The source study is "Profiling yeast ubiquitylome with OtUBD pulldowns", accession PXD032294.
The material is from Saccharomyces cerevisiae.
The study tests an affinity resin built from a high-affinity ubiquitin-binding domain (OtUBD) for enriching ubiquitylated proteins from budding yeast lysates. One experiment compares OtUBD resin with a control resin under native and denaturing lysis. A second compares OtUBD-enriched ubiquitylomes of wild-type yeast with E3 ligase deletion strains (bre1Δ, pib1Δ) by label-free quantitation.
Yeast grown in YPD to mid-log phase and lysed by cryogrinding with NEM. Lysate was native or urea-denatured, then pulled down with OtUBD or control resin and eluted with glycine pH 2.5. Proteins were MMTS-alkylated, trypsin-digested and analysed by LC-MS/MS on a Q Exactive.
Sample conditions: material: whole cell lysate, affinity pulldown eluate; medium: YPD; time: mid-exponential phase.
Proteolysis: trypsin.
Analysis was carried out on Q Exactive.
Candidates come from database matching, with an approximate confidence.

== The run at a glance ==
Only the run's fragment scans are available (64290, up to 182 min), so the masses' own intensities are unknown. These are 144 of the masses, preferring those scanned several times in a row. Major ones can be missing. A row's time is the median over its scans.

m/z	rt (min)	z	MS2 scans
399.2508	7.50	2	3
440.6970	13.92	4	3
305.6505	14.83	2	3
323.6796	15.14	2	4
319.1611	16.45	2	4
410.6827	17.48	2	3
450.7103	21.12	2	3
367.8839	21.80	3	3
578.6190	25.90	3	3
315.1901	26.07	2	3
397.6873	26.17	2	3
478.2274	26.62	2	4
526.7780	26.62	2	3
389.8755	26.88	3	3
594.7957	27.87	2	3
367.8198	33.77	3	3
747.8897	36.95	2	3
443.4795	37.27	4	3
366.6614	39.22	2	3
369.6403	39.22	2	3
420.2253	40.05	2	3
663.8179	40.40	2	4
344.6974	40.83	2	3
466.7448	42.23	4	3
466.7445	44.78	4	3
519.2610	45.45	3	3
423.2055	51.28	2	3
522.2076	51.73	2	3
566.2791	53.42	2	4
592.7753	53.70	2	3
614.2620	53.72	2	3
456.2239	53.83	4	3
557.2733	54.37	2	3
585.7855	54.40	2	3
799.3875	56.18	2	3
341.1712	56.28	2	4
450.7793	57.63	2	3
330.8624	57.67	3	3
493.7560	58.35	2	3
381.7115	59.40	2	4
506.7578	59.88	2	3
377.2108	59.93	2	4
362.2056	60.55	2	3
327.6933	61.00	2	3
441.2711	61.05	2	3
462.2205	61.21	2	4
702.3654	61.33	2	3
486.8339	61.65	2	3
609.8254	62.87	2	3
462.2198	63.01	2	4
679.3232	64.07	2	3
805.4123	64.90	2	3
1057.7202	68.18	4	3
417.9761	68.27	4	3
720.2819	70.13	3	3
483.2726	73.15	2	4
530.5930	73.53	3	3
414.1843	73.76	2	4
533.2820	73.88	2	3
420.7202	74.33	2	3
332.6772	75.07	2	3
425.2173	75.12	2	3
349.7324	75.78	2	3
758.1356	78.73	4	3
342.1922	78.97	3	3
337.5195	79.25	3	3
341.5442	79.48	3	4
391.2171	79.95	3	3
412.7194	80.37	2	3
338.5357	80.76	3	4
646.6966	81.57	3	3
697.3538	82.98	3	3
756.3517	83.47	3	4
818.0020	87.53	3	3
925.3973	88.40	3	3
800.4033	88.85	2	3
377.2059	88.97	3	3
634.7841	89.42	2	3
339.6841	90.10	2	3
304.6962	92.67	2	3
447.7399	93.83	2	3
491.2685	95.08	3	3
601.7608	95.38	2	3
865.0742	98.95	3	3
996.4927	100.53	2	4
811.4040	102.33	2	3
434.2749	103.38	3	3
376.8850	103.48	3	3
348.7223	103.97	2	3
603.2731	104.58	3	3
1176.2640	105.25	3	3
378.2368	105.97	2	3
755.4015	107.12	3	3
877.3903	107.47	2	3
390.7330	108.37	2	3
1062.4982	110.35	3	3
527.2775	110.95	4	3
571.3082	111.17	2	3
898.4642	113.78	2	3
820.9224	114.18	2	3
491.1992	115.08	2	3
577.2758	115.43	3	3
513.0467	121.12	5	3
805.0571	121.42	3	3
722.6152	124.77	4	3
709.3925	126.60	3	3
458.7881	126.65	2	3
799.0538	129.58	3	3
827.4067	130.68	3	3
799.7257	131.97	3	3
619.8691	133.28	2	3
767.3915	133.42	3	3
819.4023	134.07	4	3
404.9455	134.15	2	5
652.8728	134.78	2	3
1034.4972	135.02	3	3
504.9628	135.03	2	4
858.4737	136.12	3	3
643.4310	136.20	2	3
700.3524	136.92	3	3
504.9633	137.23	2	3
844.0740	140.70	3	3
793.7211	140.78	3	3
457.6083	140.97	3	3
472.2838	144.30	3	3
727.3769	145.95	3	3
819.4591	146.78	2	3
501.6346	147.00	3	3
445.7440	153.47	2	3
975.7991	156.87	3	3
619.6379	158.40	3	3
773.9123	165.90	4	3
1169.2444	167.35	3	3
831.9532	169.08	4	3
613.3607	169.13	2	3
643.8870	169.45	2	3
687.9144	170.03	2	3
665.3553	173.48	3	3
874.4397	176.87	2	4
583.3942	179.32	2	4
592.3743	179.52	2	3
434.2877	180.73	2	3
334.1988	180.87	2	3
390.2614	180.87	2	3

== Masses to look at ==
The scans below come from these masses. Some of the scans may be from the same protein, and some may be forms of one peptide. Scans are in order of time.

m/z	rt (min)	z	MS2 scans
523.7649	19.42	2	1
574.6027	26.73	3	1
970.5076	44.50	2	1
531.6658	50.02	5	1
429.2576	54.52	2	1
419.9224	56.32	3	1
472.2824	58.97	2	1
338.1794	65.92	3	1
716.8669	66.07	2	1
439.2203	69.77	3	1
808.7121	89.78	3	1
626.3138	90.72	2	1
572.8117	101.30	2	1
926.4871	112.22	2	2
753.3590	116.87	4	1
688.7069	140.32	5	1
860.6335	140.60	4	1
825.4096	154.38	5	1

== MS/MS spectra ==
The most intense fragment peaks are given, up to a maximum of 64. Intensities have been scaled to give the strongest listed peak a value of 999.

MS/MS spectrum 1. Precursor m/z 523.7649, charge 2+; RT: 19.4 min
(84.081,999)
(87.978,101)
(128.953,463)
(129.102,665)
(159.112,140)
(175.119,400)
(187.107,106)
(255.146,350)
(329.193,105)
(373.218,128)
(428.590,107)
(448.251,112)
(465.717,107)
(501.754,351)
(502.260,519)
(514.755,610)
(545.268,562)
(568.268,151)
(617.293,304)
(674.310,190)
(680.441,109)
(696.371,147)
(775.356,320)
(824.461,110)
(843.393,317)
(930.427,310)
Best candidate: VSSRDETPR
Est. probability: 99%
Peak annotations: prec-H2O 2+ = 514.755; b5 = 545.268; y4 = 502.260; y1 = 175.119; y2-NH3 = 255.146; b7 = 775.356; y7-NH3 = 843.393; y8-NH3 = 930.427; y5 = 617.293; b6 = 674.310; a2 = 159.112; y3 = 373.218; y8-NH3 2+ = 465.717; b2 = 187.107

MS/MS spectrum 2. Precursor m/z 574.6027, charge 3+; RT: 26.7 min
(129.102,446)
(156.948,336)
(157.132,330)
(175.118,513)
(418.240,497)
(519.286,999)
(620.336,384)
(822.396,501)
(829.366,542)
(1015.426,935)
Best candidate: ALERDEDADSTTKDR
Est. probability: 99%
Peak annotations: y4 = 519.286; b9 = 1015.426; b7 = 829.366; y1 = 175.118; y7 = 822.396; y3 = 418.240; y5 = 620.336; a2 = 157.132

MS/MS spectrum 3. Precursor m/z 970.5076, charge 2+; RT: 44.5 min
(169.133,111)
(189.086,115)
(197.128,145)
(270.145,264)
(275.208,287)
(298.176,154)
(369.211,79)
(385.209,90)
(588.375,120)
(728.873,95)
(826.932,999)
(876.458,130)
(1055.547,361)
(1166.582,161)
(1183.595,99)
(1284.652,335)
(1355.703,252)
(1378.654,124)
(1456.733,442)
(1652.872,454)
Best candidate: TSVPVTATQGSGHEDVVKK
Est. probability: 99%
Peak annotations: y16 2+ = 826.932; y16 = 1652.872; y14 = 1456.733; y10 = 1055.547; y12 = 1284.652; y2 = 275.208; b3-H2O = 270.145; y13 = 1355.703; y11-NH3 = 1166.582; int. PVT = 298.176; int. VP = 197.128; y17 2+ = 876.458; y5 = 588.375; b2 = 189.086; int. VP-CO = 169.133; y11 = 1183.595; y14 2+ = 728.873; b4 = 385.209; int. PVTA = 369.211

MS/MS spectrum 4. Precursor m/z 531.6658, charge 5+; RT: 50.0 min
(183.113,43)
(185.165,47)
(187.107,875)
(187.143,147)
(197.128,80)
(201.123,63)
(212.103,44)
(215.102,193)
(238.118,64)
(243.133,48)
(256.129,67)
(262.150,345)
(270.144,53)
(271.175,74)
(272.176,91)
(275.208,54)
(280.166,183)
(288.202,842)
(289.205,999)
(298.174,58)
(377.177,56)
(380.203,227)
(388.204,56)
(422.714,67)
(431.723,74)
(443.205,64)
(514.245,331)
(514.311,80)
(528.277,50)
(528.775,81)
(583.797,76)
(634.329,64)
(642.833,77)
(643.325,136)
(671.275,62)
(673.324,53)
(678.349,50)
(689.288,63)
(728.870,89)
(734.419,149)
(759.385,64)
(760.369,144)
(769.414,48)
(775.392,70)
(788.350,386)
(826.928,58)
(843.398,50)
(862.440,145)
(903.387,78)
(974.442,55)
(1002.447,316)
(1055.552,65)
Against scan 3, the neutral mass is about 714.29 Da heavier. Recurring here: scan 3's y2, y10, y14 2+ and y16 2+. Moved by the same mass: scan 3's b2 to 903.387 (b8 here).
Best candidate: DVDDNRTSVPVTATQGSGHEDVVKK
Est. probability: 90%
Peak annotations: a2 = 187.107; b9 = 1002.447; b2 = 215.102; int. PVT-H2O = 280.166; y14 2+ = 728.870; b8 = 903.387; y12 2+ = 642.833; y11-NH3 2+ = 583.797; y10 = 1055.552; int. PVT = 298.174; y16 2+ = 826.928; y2 = 275.208; y13 2+ = 678.349; y10 2+ = 528.277; y15-H2O 2+ = 769.414

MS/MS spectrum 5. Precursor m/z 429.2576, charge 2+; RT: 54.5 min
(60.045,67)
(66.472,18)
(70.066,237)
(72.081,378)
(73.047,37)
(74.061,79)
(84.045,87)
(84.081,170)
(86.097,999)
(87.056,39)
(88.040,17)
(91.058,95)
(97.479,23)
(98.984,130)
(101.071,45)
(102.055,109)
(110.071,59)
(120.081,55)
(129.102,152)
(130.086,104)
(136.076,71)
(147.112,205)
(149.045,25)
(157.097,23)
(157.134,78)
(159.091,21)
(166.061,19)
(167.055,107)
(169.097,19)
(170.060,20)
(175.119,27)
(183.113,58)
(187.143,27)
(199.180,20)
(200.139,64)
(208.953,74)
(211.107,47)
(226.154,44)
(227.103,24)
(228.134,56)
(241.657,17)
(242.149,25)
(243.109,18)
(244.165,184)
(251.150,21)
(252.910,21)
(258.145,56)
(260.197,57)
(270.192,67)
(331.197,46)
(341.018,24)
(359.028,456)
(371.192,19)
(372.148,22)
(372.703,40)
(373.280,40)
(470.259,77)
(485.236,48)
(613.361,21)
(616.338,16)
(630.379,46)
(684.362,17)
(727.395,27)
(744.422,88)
Best candidate: LNQELIK
Est. probability: 98%
Peak annotations: imm(L/I) = 86.097; y1 = 147.112; imm(K-NH3) = 84.081; y1-H2O = 129.102; imm(E) = 102.055; y1-NH3 = 130.086; y6 = 744.422; imm(E-H2O) = 84.045; a2 = 200.139; y2 = 260.197; b2 = 228.134; b4 = 485.236; b2-NH3 = 211.107; y5 = 630.379; imm(Q) = 101.071; y3 = 373.280; imm(N) = 87.056; y6-NH3 = 727.395; int. NQE = 372.148; y5-NH3 = 613.361; int. QEL = 371.192

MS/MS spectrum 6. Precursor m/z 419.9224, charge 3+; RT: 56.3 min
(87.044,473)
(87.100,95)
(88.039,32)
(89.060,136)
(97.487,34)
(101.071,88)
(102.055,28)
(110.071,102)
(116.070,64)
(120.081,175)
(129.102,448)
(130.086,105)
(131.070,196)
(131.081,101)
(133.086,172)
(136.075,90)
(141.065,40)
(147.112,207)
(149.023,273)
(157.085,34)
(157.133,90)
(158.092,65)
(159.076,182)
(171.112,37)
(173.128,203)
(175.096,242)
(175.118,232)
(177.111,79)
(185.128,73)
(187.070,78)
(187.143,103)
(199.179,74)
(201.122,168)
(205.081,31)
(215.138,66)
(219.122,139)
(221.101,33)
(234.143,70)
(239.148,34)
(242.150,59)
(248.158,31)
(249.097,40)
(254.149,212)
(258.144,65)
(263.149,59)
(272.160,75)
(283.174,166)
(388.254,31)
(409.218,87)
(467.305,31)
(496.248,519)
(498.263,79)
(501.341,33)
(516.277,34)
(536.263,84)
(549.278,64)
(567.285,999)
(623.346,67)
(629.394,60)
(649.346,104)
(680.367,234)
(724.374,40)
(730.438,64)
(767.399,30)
Best candidate: KASQTLQIIQK
Est. probability: 90%
Peak annotations: y1-H2O = 129.102; y1 = 147.112; y1-NH3 = 130.086; imm(Q) = 101.071; b5-H2O = 498.263; y2-NH3 = 258.144; y5 = 629.394; b5 = 516.277; y4 = 501.341; y3 = 388.254

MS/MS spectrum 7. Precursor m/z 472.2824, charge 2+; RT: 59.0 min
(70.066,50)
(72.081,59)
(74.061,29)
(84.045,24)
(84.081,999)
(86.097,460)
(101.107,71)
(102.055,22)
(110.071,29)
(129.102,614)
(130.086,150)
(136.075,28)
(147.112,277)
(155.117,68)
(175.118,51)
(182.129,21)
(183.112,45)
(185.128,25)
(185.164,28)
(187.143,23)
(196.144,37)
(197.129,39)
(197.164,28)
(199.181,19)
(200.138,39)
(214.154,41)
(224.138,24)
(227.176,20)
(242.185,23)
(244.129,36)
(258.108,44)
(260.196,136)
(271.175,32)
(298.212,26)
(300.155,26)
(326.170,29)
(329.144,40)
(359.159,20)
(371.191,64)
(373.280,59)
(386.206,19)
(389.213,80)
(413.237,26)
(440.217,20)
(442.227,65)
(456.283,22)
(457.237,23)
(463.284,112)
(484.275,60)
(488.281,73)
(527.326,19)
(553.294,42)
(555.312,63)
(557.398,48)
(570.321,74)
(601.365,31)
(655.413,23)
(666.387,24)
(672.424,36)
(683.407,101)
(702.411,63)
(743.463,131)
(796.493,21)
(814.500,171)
Best candidate: QLTLVGGGAK
Est. probability: 99%
Peak annotations: imm(K-NH3) = 84.081; y1-H2O = 129.102; imm(L/I) = 86.097; y1 = 147.112; y1-NH3 = 130.086; y5 = 389.213; y6 = 488.281; imm(K) = 101.107; y8 = 702.411; imm(V) = 72.081; a2 = 214.154; y2-H2O = 200.138; y7 = 601.365; imm(T) = 74.061; b3-NH3 = 326.170; b2-H2O = 224.138; imm(Q-NH3) = 84.045; b4 = 456.283

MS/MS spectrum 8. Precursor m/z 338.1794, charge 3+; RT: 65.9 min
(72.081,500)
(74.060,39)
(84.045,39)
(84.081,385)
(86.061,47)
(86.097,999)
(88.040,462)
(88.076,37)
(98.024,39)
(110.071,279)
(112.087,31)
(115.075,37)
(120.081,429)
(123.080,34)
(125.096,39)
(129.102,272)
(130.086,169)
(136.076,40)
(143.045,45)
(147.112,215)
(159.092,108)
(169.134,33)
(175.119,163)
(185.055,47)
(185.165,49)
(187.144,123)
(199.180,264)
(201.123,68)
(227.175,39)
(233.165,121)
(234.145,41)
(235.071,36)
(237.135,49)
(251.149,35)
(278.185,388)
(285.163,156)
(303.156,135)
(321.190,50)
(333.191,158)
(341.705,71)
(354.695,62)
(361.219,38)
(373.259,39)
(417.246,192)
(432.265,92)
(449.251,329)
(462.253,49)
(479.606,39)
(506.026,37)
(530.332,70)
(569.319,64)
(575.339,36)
Best candidate: DNTLHVWK
Est. probability: 99%
Peak annotations: imm(L/I) = 86.097; imm(V) = 72.081; a1 = 88.040; imm(K-NH3) = 84.081; y7 2+ = 449.251; imm(H) = 110.071; y1-H2O = 129.102; y1 = 147.112; y1-NH3 = 130.086; y2 = 333.191; y4 2+ = 285.163; imm(W) = 159.092; y3 = 432.265; y5 2+ = 341.705; y4 = 569.319; int. HV = 237.135; y1 2+ = 74.060; int. LH = 251.149

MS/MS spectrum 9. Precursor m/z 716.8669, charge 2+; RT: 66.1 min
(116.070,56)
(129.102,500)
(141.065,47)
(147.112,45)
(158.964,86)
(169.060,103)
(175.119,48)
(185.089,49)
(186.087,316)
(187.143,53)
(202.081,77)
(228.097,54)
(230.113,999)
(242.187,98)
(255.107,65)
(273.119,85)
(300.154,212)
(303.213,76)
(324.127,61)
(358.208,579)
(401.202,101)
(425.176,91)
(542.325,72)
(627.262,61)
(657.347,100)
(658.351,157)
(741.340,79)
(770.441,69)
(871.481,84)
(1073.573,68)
Best candidate: ANSSTTTLDAIKPN
Est. probability: 99%
Peak annotations: y2 = 230.113; y3 = 358.208; b2 = 186.087; int. LDA = 300.154; b2-NH3 = 169.060; int. TLDA = 401.202; y6 = 657.347; int. IK = 242.187; b3 = 273.119; y8 = 871.481; int. NS = 202.081; y5 = 542.325; y7 = 770.441; y10 = 1073.573; b3-H2O = 255.107

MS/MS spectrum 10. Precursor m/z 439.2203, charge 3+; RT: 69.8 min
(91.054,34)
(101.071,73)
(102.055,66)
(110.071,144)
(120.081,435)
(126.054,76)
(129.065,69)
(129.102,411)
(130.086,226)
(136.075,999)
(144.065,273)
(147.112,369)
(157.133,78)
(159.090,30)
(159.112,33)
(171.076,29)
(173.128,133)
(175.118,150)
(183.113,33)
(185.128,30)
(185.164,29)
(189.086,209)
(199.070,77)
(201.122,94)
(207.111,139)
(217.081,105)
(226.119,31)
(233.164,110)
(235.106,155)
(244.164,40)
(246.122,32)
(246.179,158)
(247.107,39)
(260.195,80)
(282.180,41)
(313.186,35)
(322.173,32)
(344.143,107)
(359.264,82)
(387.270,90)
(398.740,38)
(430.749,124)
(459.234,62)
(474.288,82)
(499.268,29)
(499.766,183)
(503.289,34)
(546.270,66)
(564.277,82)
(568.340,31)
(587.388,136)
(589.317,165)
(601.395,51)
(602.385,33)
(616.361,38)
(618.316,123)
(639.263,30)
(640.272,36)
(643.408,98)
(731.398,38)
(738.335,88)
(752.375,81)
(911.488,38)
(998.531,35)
Best candidate: KNFSSYDDIVK
Est. probability: 99%
Peak annotations: imm(Y) = 136.075; imm(F) = 120.081; y1-H2O = 129.102; y1 = 147.112; y1-NH3 = 130.086; y5 = 589.317; y2 = 246.179; int. DDI = 344.143; b5 = 564.277; y3 = 359.264; y4 = 474.288; y6 = 752.375; b5-H2O = 546.270; b4-H2O = 459.234; b2-NH3 = 226.119

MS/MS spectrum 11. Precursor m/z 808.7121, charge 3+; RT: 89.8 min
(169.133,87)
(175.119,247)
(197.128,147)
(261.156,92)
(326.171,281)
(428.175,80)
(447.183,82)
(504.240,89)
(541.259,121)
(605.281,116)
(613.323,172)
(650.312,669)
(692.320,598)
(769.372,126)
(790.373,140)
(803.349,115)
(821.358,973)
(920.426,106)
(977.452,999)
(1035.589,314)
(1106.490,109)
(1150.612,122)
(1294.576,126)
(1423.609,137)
Best candidate: SSTTSLVEPVESTEGVESTEAER
Est. probability: 90%
Peak annotations: y9 = 977.452; y7 = 821.358; y6 = 692.320; int. VEP = 326.171; y1 = 175.119; int. PV = 197.128; y13 = 1423.609; y12 = 1294.576; y5 = 605.281; y7-H2O = 803.349; y10 = 1106.490; y8 = 920.426; y4 = 504.240; int. PV-CO = 169.133

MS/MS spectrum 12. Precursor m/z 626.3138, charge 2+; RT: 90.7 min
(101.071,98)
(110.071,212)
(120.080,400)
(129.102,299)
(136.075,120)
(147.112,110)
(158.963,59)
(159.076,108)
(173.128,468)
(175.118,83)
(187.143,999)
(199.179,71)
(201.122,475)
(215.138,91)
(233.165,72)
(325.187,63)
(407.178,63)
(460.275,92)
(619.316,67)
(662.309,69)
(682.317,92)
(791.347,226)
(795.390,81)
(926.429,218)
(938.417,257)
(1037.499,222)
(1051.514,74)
Best candidate: SLLFETEEQR
Est. probability: 99%
Peak annotations: b2 = 201.122; a2 = 173.128; imm(F) = 120.080; y7 = 938.417; y6 = 791.347; imm(Q) = 101.071; y1 = 175.118; y8 = 1051.514; y5 = 662.309

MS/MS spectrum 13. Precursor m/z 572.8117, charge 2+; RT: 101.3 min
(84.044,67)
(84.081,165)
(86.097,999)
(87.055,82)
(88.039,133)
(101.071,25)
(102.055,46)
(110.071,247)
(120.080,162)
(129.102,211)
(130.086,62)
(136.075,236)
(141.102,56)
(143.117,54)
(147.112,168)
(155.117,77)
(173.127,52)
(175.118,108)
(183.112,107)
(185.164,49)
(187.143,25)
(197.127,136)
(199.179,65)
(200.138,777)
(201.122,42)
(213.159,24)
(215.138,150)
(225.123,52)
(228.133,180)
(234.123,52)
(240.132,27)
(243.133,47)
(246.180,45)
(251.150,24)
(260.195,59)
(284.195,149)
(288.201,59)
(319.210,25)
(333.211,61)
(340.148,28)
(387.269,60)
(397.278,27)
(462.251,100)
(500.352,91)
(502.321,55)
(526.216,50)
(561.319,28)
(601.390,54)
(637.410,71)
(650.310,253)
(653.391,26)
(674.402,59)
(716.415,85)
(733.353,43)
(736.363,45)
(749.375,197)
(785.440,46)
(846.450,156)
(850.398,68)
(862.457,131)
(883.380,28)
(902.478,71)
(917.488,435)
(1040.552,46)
Best candidate: NIAGDLVESVK
Est. probability: 99%
Peak annotations: imm(L/I) = 86.097; a2 = 200.138; y9 = 917.488; y1-H2O = 129.102; b2 = 228.133; y1 = 147.112; imm(K-NH3) = 84.081; y8 = 846.450; imm(D) = 88.039; y4 = 462.251; a1 = 87.055; imm(E-H2O) = 84.044; y1-NH3 = 130.086; y3 = 333.211; y6 = 674.402; int. LV-CO = 185.164; imm(E) = 102.055; y2 = 246.180; y5 = 561.319; int. LV = 213.159

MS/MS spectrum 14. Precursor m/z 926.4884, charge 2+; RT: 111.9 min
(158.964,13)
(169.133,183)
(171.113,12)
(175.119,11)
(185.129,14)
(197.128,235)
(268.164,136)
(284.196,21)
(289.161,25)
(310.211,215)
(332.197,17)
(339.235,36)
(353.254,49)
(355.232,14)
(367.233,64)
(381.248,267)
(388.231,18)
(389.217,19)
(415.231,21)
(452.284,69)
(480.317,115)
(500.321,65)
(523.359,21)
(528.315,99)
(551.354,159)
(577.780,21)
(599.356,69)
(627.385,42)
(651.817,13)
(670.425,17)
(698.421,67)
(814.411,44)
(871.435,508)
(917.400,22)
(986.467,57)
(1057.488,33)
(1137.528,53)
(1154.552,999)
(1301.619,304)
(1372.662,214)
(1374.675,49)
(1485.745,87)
Best candidate: VAPVLAFPADGPNNTVGGR
Est. probability: 99%
Peak annotations: y12 = 1154.552; y9 = 871.435; y13 = 1301.619; int. APVL = 381.248; int. PV = 197.128; int. PVL = 310.211; y14 = 1372.662; int. PV-CO = 169.133; b6 = 551.354; b3 = 268.164; b5 = 480.317; int. PVLAF = 528.315; y15 = 1485.745; b7 = 698.421; b4 = 367.233; y10 = 986.467; y12-NH3 = 1137.528; y8 = 814.411; a4 = 339.235; y3 = 289.161; a6 = 523.359; int. VLA = 284.196; y12 2+ = 577.780; y4 = 388.231; a7 = 670.425; int. LAF = 332.197; int. LA = 185.129; b2 = 171.113; y1 = 175.119

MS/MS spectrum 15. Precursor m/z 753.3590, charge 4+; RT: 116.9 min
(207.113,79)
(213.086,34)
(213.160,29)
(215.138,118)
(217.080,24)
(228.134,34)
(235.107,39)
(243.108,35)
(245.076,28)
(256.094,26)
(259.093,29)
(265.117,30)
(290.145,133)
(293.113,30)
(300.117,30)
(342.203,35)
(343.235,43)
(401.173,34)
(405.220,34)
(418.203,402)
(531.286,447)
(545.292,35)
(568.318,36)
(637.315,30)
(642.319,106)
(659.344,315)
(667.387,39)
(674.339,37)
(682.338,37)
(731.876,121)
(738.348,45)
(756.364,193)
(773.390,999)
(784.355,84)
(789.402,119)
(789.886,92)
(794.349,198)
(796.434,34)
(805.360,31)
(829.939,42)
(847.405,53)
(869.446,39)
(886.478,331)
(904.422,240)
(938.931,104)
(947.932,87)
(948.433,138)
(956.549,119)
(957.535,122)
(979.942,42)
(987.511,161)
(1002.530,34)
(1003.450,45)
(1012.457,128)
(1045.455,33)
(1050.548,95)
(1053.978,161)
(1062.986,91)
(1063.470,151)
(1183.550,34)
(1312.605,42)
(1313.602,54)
Best candidate: KSTLDEVFGRETVDDDSETLNQLQDR
Est. probability: 99%
Peak annotations: b7 = 773.390; y4 = 531.286; y3 = 418.203; y7 = 886.478; y5 = 659.344; b16 2+ = 904.422; b7-NH3 = 756.364; y8 = 987.511; b19-H2O 2+ = 1053.978; b17 2+ isotope = 948.433; y2 = 290.145; b18 2+ = 1012.457; b13 2+ = 731.876; b14 2+ = 789.402; int. TL = 215.138; y5-NH3 = 642.319; b17-H2O 2+ = 938.931; b19 2+ = 1062.986; b17 2+ = 947.932; b18-H2O 2+ = 1003.450; y7-NH3 = 869.446; b12 2+ = 682.338; b6 = 674.339; int. NQ = 243.108; b5 = 545.292; y3-NH3 = 401.173; int. LN = 228.134; int. DE = 245.076; int. SE = 217.080
Probably mixed in: SRPLNVEEEEEIYEYSNELRDQDR (4+, m/z 753.85): b5 = 568.318; b6 = 667.387; b10 = 1183.550; b11 = 1312.605

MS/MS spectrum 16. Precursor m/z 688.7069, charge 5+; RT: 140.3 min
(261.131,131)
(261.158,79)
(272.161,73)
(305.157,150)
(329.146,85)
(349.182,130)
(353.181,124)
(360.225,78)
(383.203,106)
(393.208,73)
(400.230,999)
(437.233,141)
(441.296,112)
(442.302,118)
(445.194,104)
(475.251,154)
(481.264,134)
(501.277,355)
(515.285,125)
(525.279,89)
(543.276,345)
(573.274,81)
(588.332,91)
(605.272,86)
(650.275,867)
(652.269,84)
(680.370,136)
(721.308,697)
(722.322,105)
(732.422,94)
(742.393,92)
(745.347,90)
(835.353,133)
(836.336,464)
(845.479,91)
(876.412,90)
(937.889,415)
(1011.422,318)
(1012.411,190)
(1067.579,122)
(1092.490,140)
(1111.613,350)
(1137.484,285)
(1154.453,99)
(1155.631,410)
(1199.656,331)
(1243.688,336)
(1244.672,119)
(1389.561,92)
Best candidate: NVDTIDKM(ox)DVTGLFGGSFHHDGPFDAC(mmts)TPQR
Est. probability: 90%
Peak annotations: y3 = 400.230; y5 = 650.275; y6 = 721.308; y7 = 836.336; y17 2+ = 937.889; y4 = 501.277; b5 = 543.276; y18 2+ = 1011.422; y10 = 1137.484; a5 = 515.285; y3-NH3 = 383.203; int. DTID = 445.194; y12 = 1389.561; b3 = 329.146; int. LF = 261.158; int. TGL = 272.161

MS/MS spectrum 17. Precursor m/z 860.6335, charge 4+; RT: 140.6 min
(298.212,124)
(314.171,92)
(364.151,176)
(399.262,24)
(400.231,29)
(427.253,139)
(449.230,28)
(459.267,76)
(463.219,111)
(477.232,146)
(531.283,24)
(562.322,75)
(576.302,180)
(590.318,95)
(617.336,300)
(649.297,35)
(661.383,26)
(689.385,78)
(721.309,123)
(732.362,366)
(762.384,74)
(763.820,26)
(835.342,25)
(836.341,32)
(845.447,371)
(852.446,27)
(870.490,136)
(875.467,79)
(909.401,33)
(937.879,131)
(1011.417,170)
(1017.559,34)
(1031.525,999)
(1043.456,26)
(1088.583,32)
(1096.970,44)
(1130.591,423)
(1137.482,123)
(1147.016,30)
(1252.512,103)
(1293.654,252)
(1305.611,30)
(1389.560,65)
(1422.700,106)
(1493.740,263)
Same neutral mass as scan 16, at another charge and at about the same time. Recurring here: that scan's y3, y6, y7, y10, y12, y17 2+ and y18 2+.
Best candidate: NVDTIDKM(ox)DVTGLFGGSFHHDGPFDAC(mmts)TPQR
Est. probability: 90%
Peak annotations: y18 2+ = 1011.417; y17 2+ = 937.879; y6 = 721.309; y10 = 1137.482; y11 = 1252.512; y12 = 1389.560; y7 = 836.341; b12 = 1305.611; y21 2+ = 1147.016; y3 = 400.231; y13 2+ = 763.820

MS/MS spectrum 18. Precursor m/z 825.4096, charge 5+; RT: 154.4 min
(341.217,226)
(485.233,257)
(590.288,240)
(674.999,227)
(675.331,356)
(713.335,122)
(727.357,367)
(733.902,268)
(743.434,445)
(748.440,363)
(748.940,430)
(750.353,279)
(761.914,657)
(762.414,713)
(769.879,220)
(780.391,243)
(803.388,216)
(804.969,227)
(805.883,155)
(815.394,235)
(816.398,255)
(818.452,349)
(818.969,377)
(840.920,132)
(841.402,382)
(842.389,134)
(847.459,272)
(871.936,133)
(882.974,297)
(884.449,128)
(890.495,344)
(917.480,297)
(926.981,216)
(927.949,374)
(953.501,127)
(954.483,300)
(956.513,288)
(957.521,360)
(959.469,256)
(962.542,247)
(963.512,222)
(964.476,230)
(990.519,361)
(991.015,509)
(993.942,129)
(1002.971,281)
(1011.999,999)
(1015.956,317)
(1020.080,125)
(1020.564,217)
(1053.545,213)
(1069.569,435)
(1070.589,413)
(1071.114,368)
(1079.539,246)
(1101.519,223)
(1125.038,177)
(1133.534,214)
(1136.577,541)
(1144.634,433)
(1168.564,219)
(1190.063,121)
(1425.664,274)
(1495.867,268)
Best candidate: TELVHGPITMGLGSTTFLDGAPASSAAIEQDVINHAQESR isolated at M+2
Est. probability: 90%
Peak annotations: y19 2+ = 1011.999; b11 = 1136.577; y7 = 841.402; y17 2+ = 927.949; y6 = 727.357; y19 3+ isotope = 675.331; y8 = 954.483; y19-H2O 2+ = 1002.971; y12 = 1425.664; b8 = 847.459; int. PASSAA = 485.233; b10 = 1079.539; y5 = 590.288; y19 3+ = 674.999; y13 2+ = 769.879; y10 = 1168.564; y22 2+ = 1133.534; y9 = 1053.545; y22-NH3 2+ = 1125.038; b17 2+ = 871.936; y15 2+ = 840.920; y16 2+ = 884.449; y12 2+ = 713.335; y23 2+ = 1190.063

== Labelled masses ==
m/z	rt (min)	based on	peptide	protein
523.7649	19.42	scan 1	VSSRDETPR	YHR097C
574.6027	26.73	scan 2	ALERDEDADSTTKDR	HSP104
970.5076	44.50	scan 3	TSVPVTATQGSGHEDVVKK	YHR097C
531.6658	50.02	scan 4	DVDDNRTSVPVTATQGSGHEDVVKK	YHR097C
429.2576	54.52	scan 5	LNQELIK	PRI2
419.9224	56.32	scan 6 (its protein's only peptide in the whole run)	KASQTLQIIQK	SEC39 (rests on one peptide)
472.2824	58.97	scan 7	QLTLVGGGAK	RRP43
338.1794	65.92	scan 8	DNTLHVWK	CDC4
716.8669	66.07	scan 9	ANSSTTTLDAIKPN	YHR097C
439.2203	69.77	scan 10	KNFSSYDDIVK	PRI2
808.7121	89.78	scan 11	SSTTSLVEPVESTEGVESTEAER	ARE1
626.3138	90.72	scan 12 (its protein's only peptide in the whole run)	SLLFETEEQR	USB1 (rests on one peptide)
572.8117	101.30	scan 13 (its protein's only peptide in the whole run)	NIAGDLVESVK	MSF1 (rests on one peptide)
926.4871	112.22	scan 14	VAPVLAFPADGPNNTVGGR	YHR097C
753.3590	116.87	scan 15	KSTLDEVFGRETVDDDSETLNQLQDR	YHR097C
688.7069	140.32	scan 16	NVDTIDKM(ox)DVTGLFGGSFHHDGPFDAC(mmts)TPQR	YHR097C
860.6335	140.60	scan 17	NVDTIDKM(ox)DVTGLFGGSFHHDGPFDAC(mmts)TPQR	YHR097C
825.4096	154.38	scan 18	TELVHGPITMGLGSTTFLDGAPASSAAIEQDVINHAQESR isolated at M+2	YHR097C

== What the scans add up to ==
- Scans 1, 3, 4, 9, 14, 15, 16, 17 and 18: 8 peptides of Uncharacterized protein YHR097C (YHR097C, P38809). These scans cover residues 31-39, 129-159, 165-183, 187-212, 219-232, 245-284 and 322-346 of its 366 residues.
- Scans 5 and 10: 2 peptides of DNA primase large subunit (PRI2, P20457). These scans cover residues 13-23 and 267-273 of its 528 residues.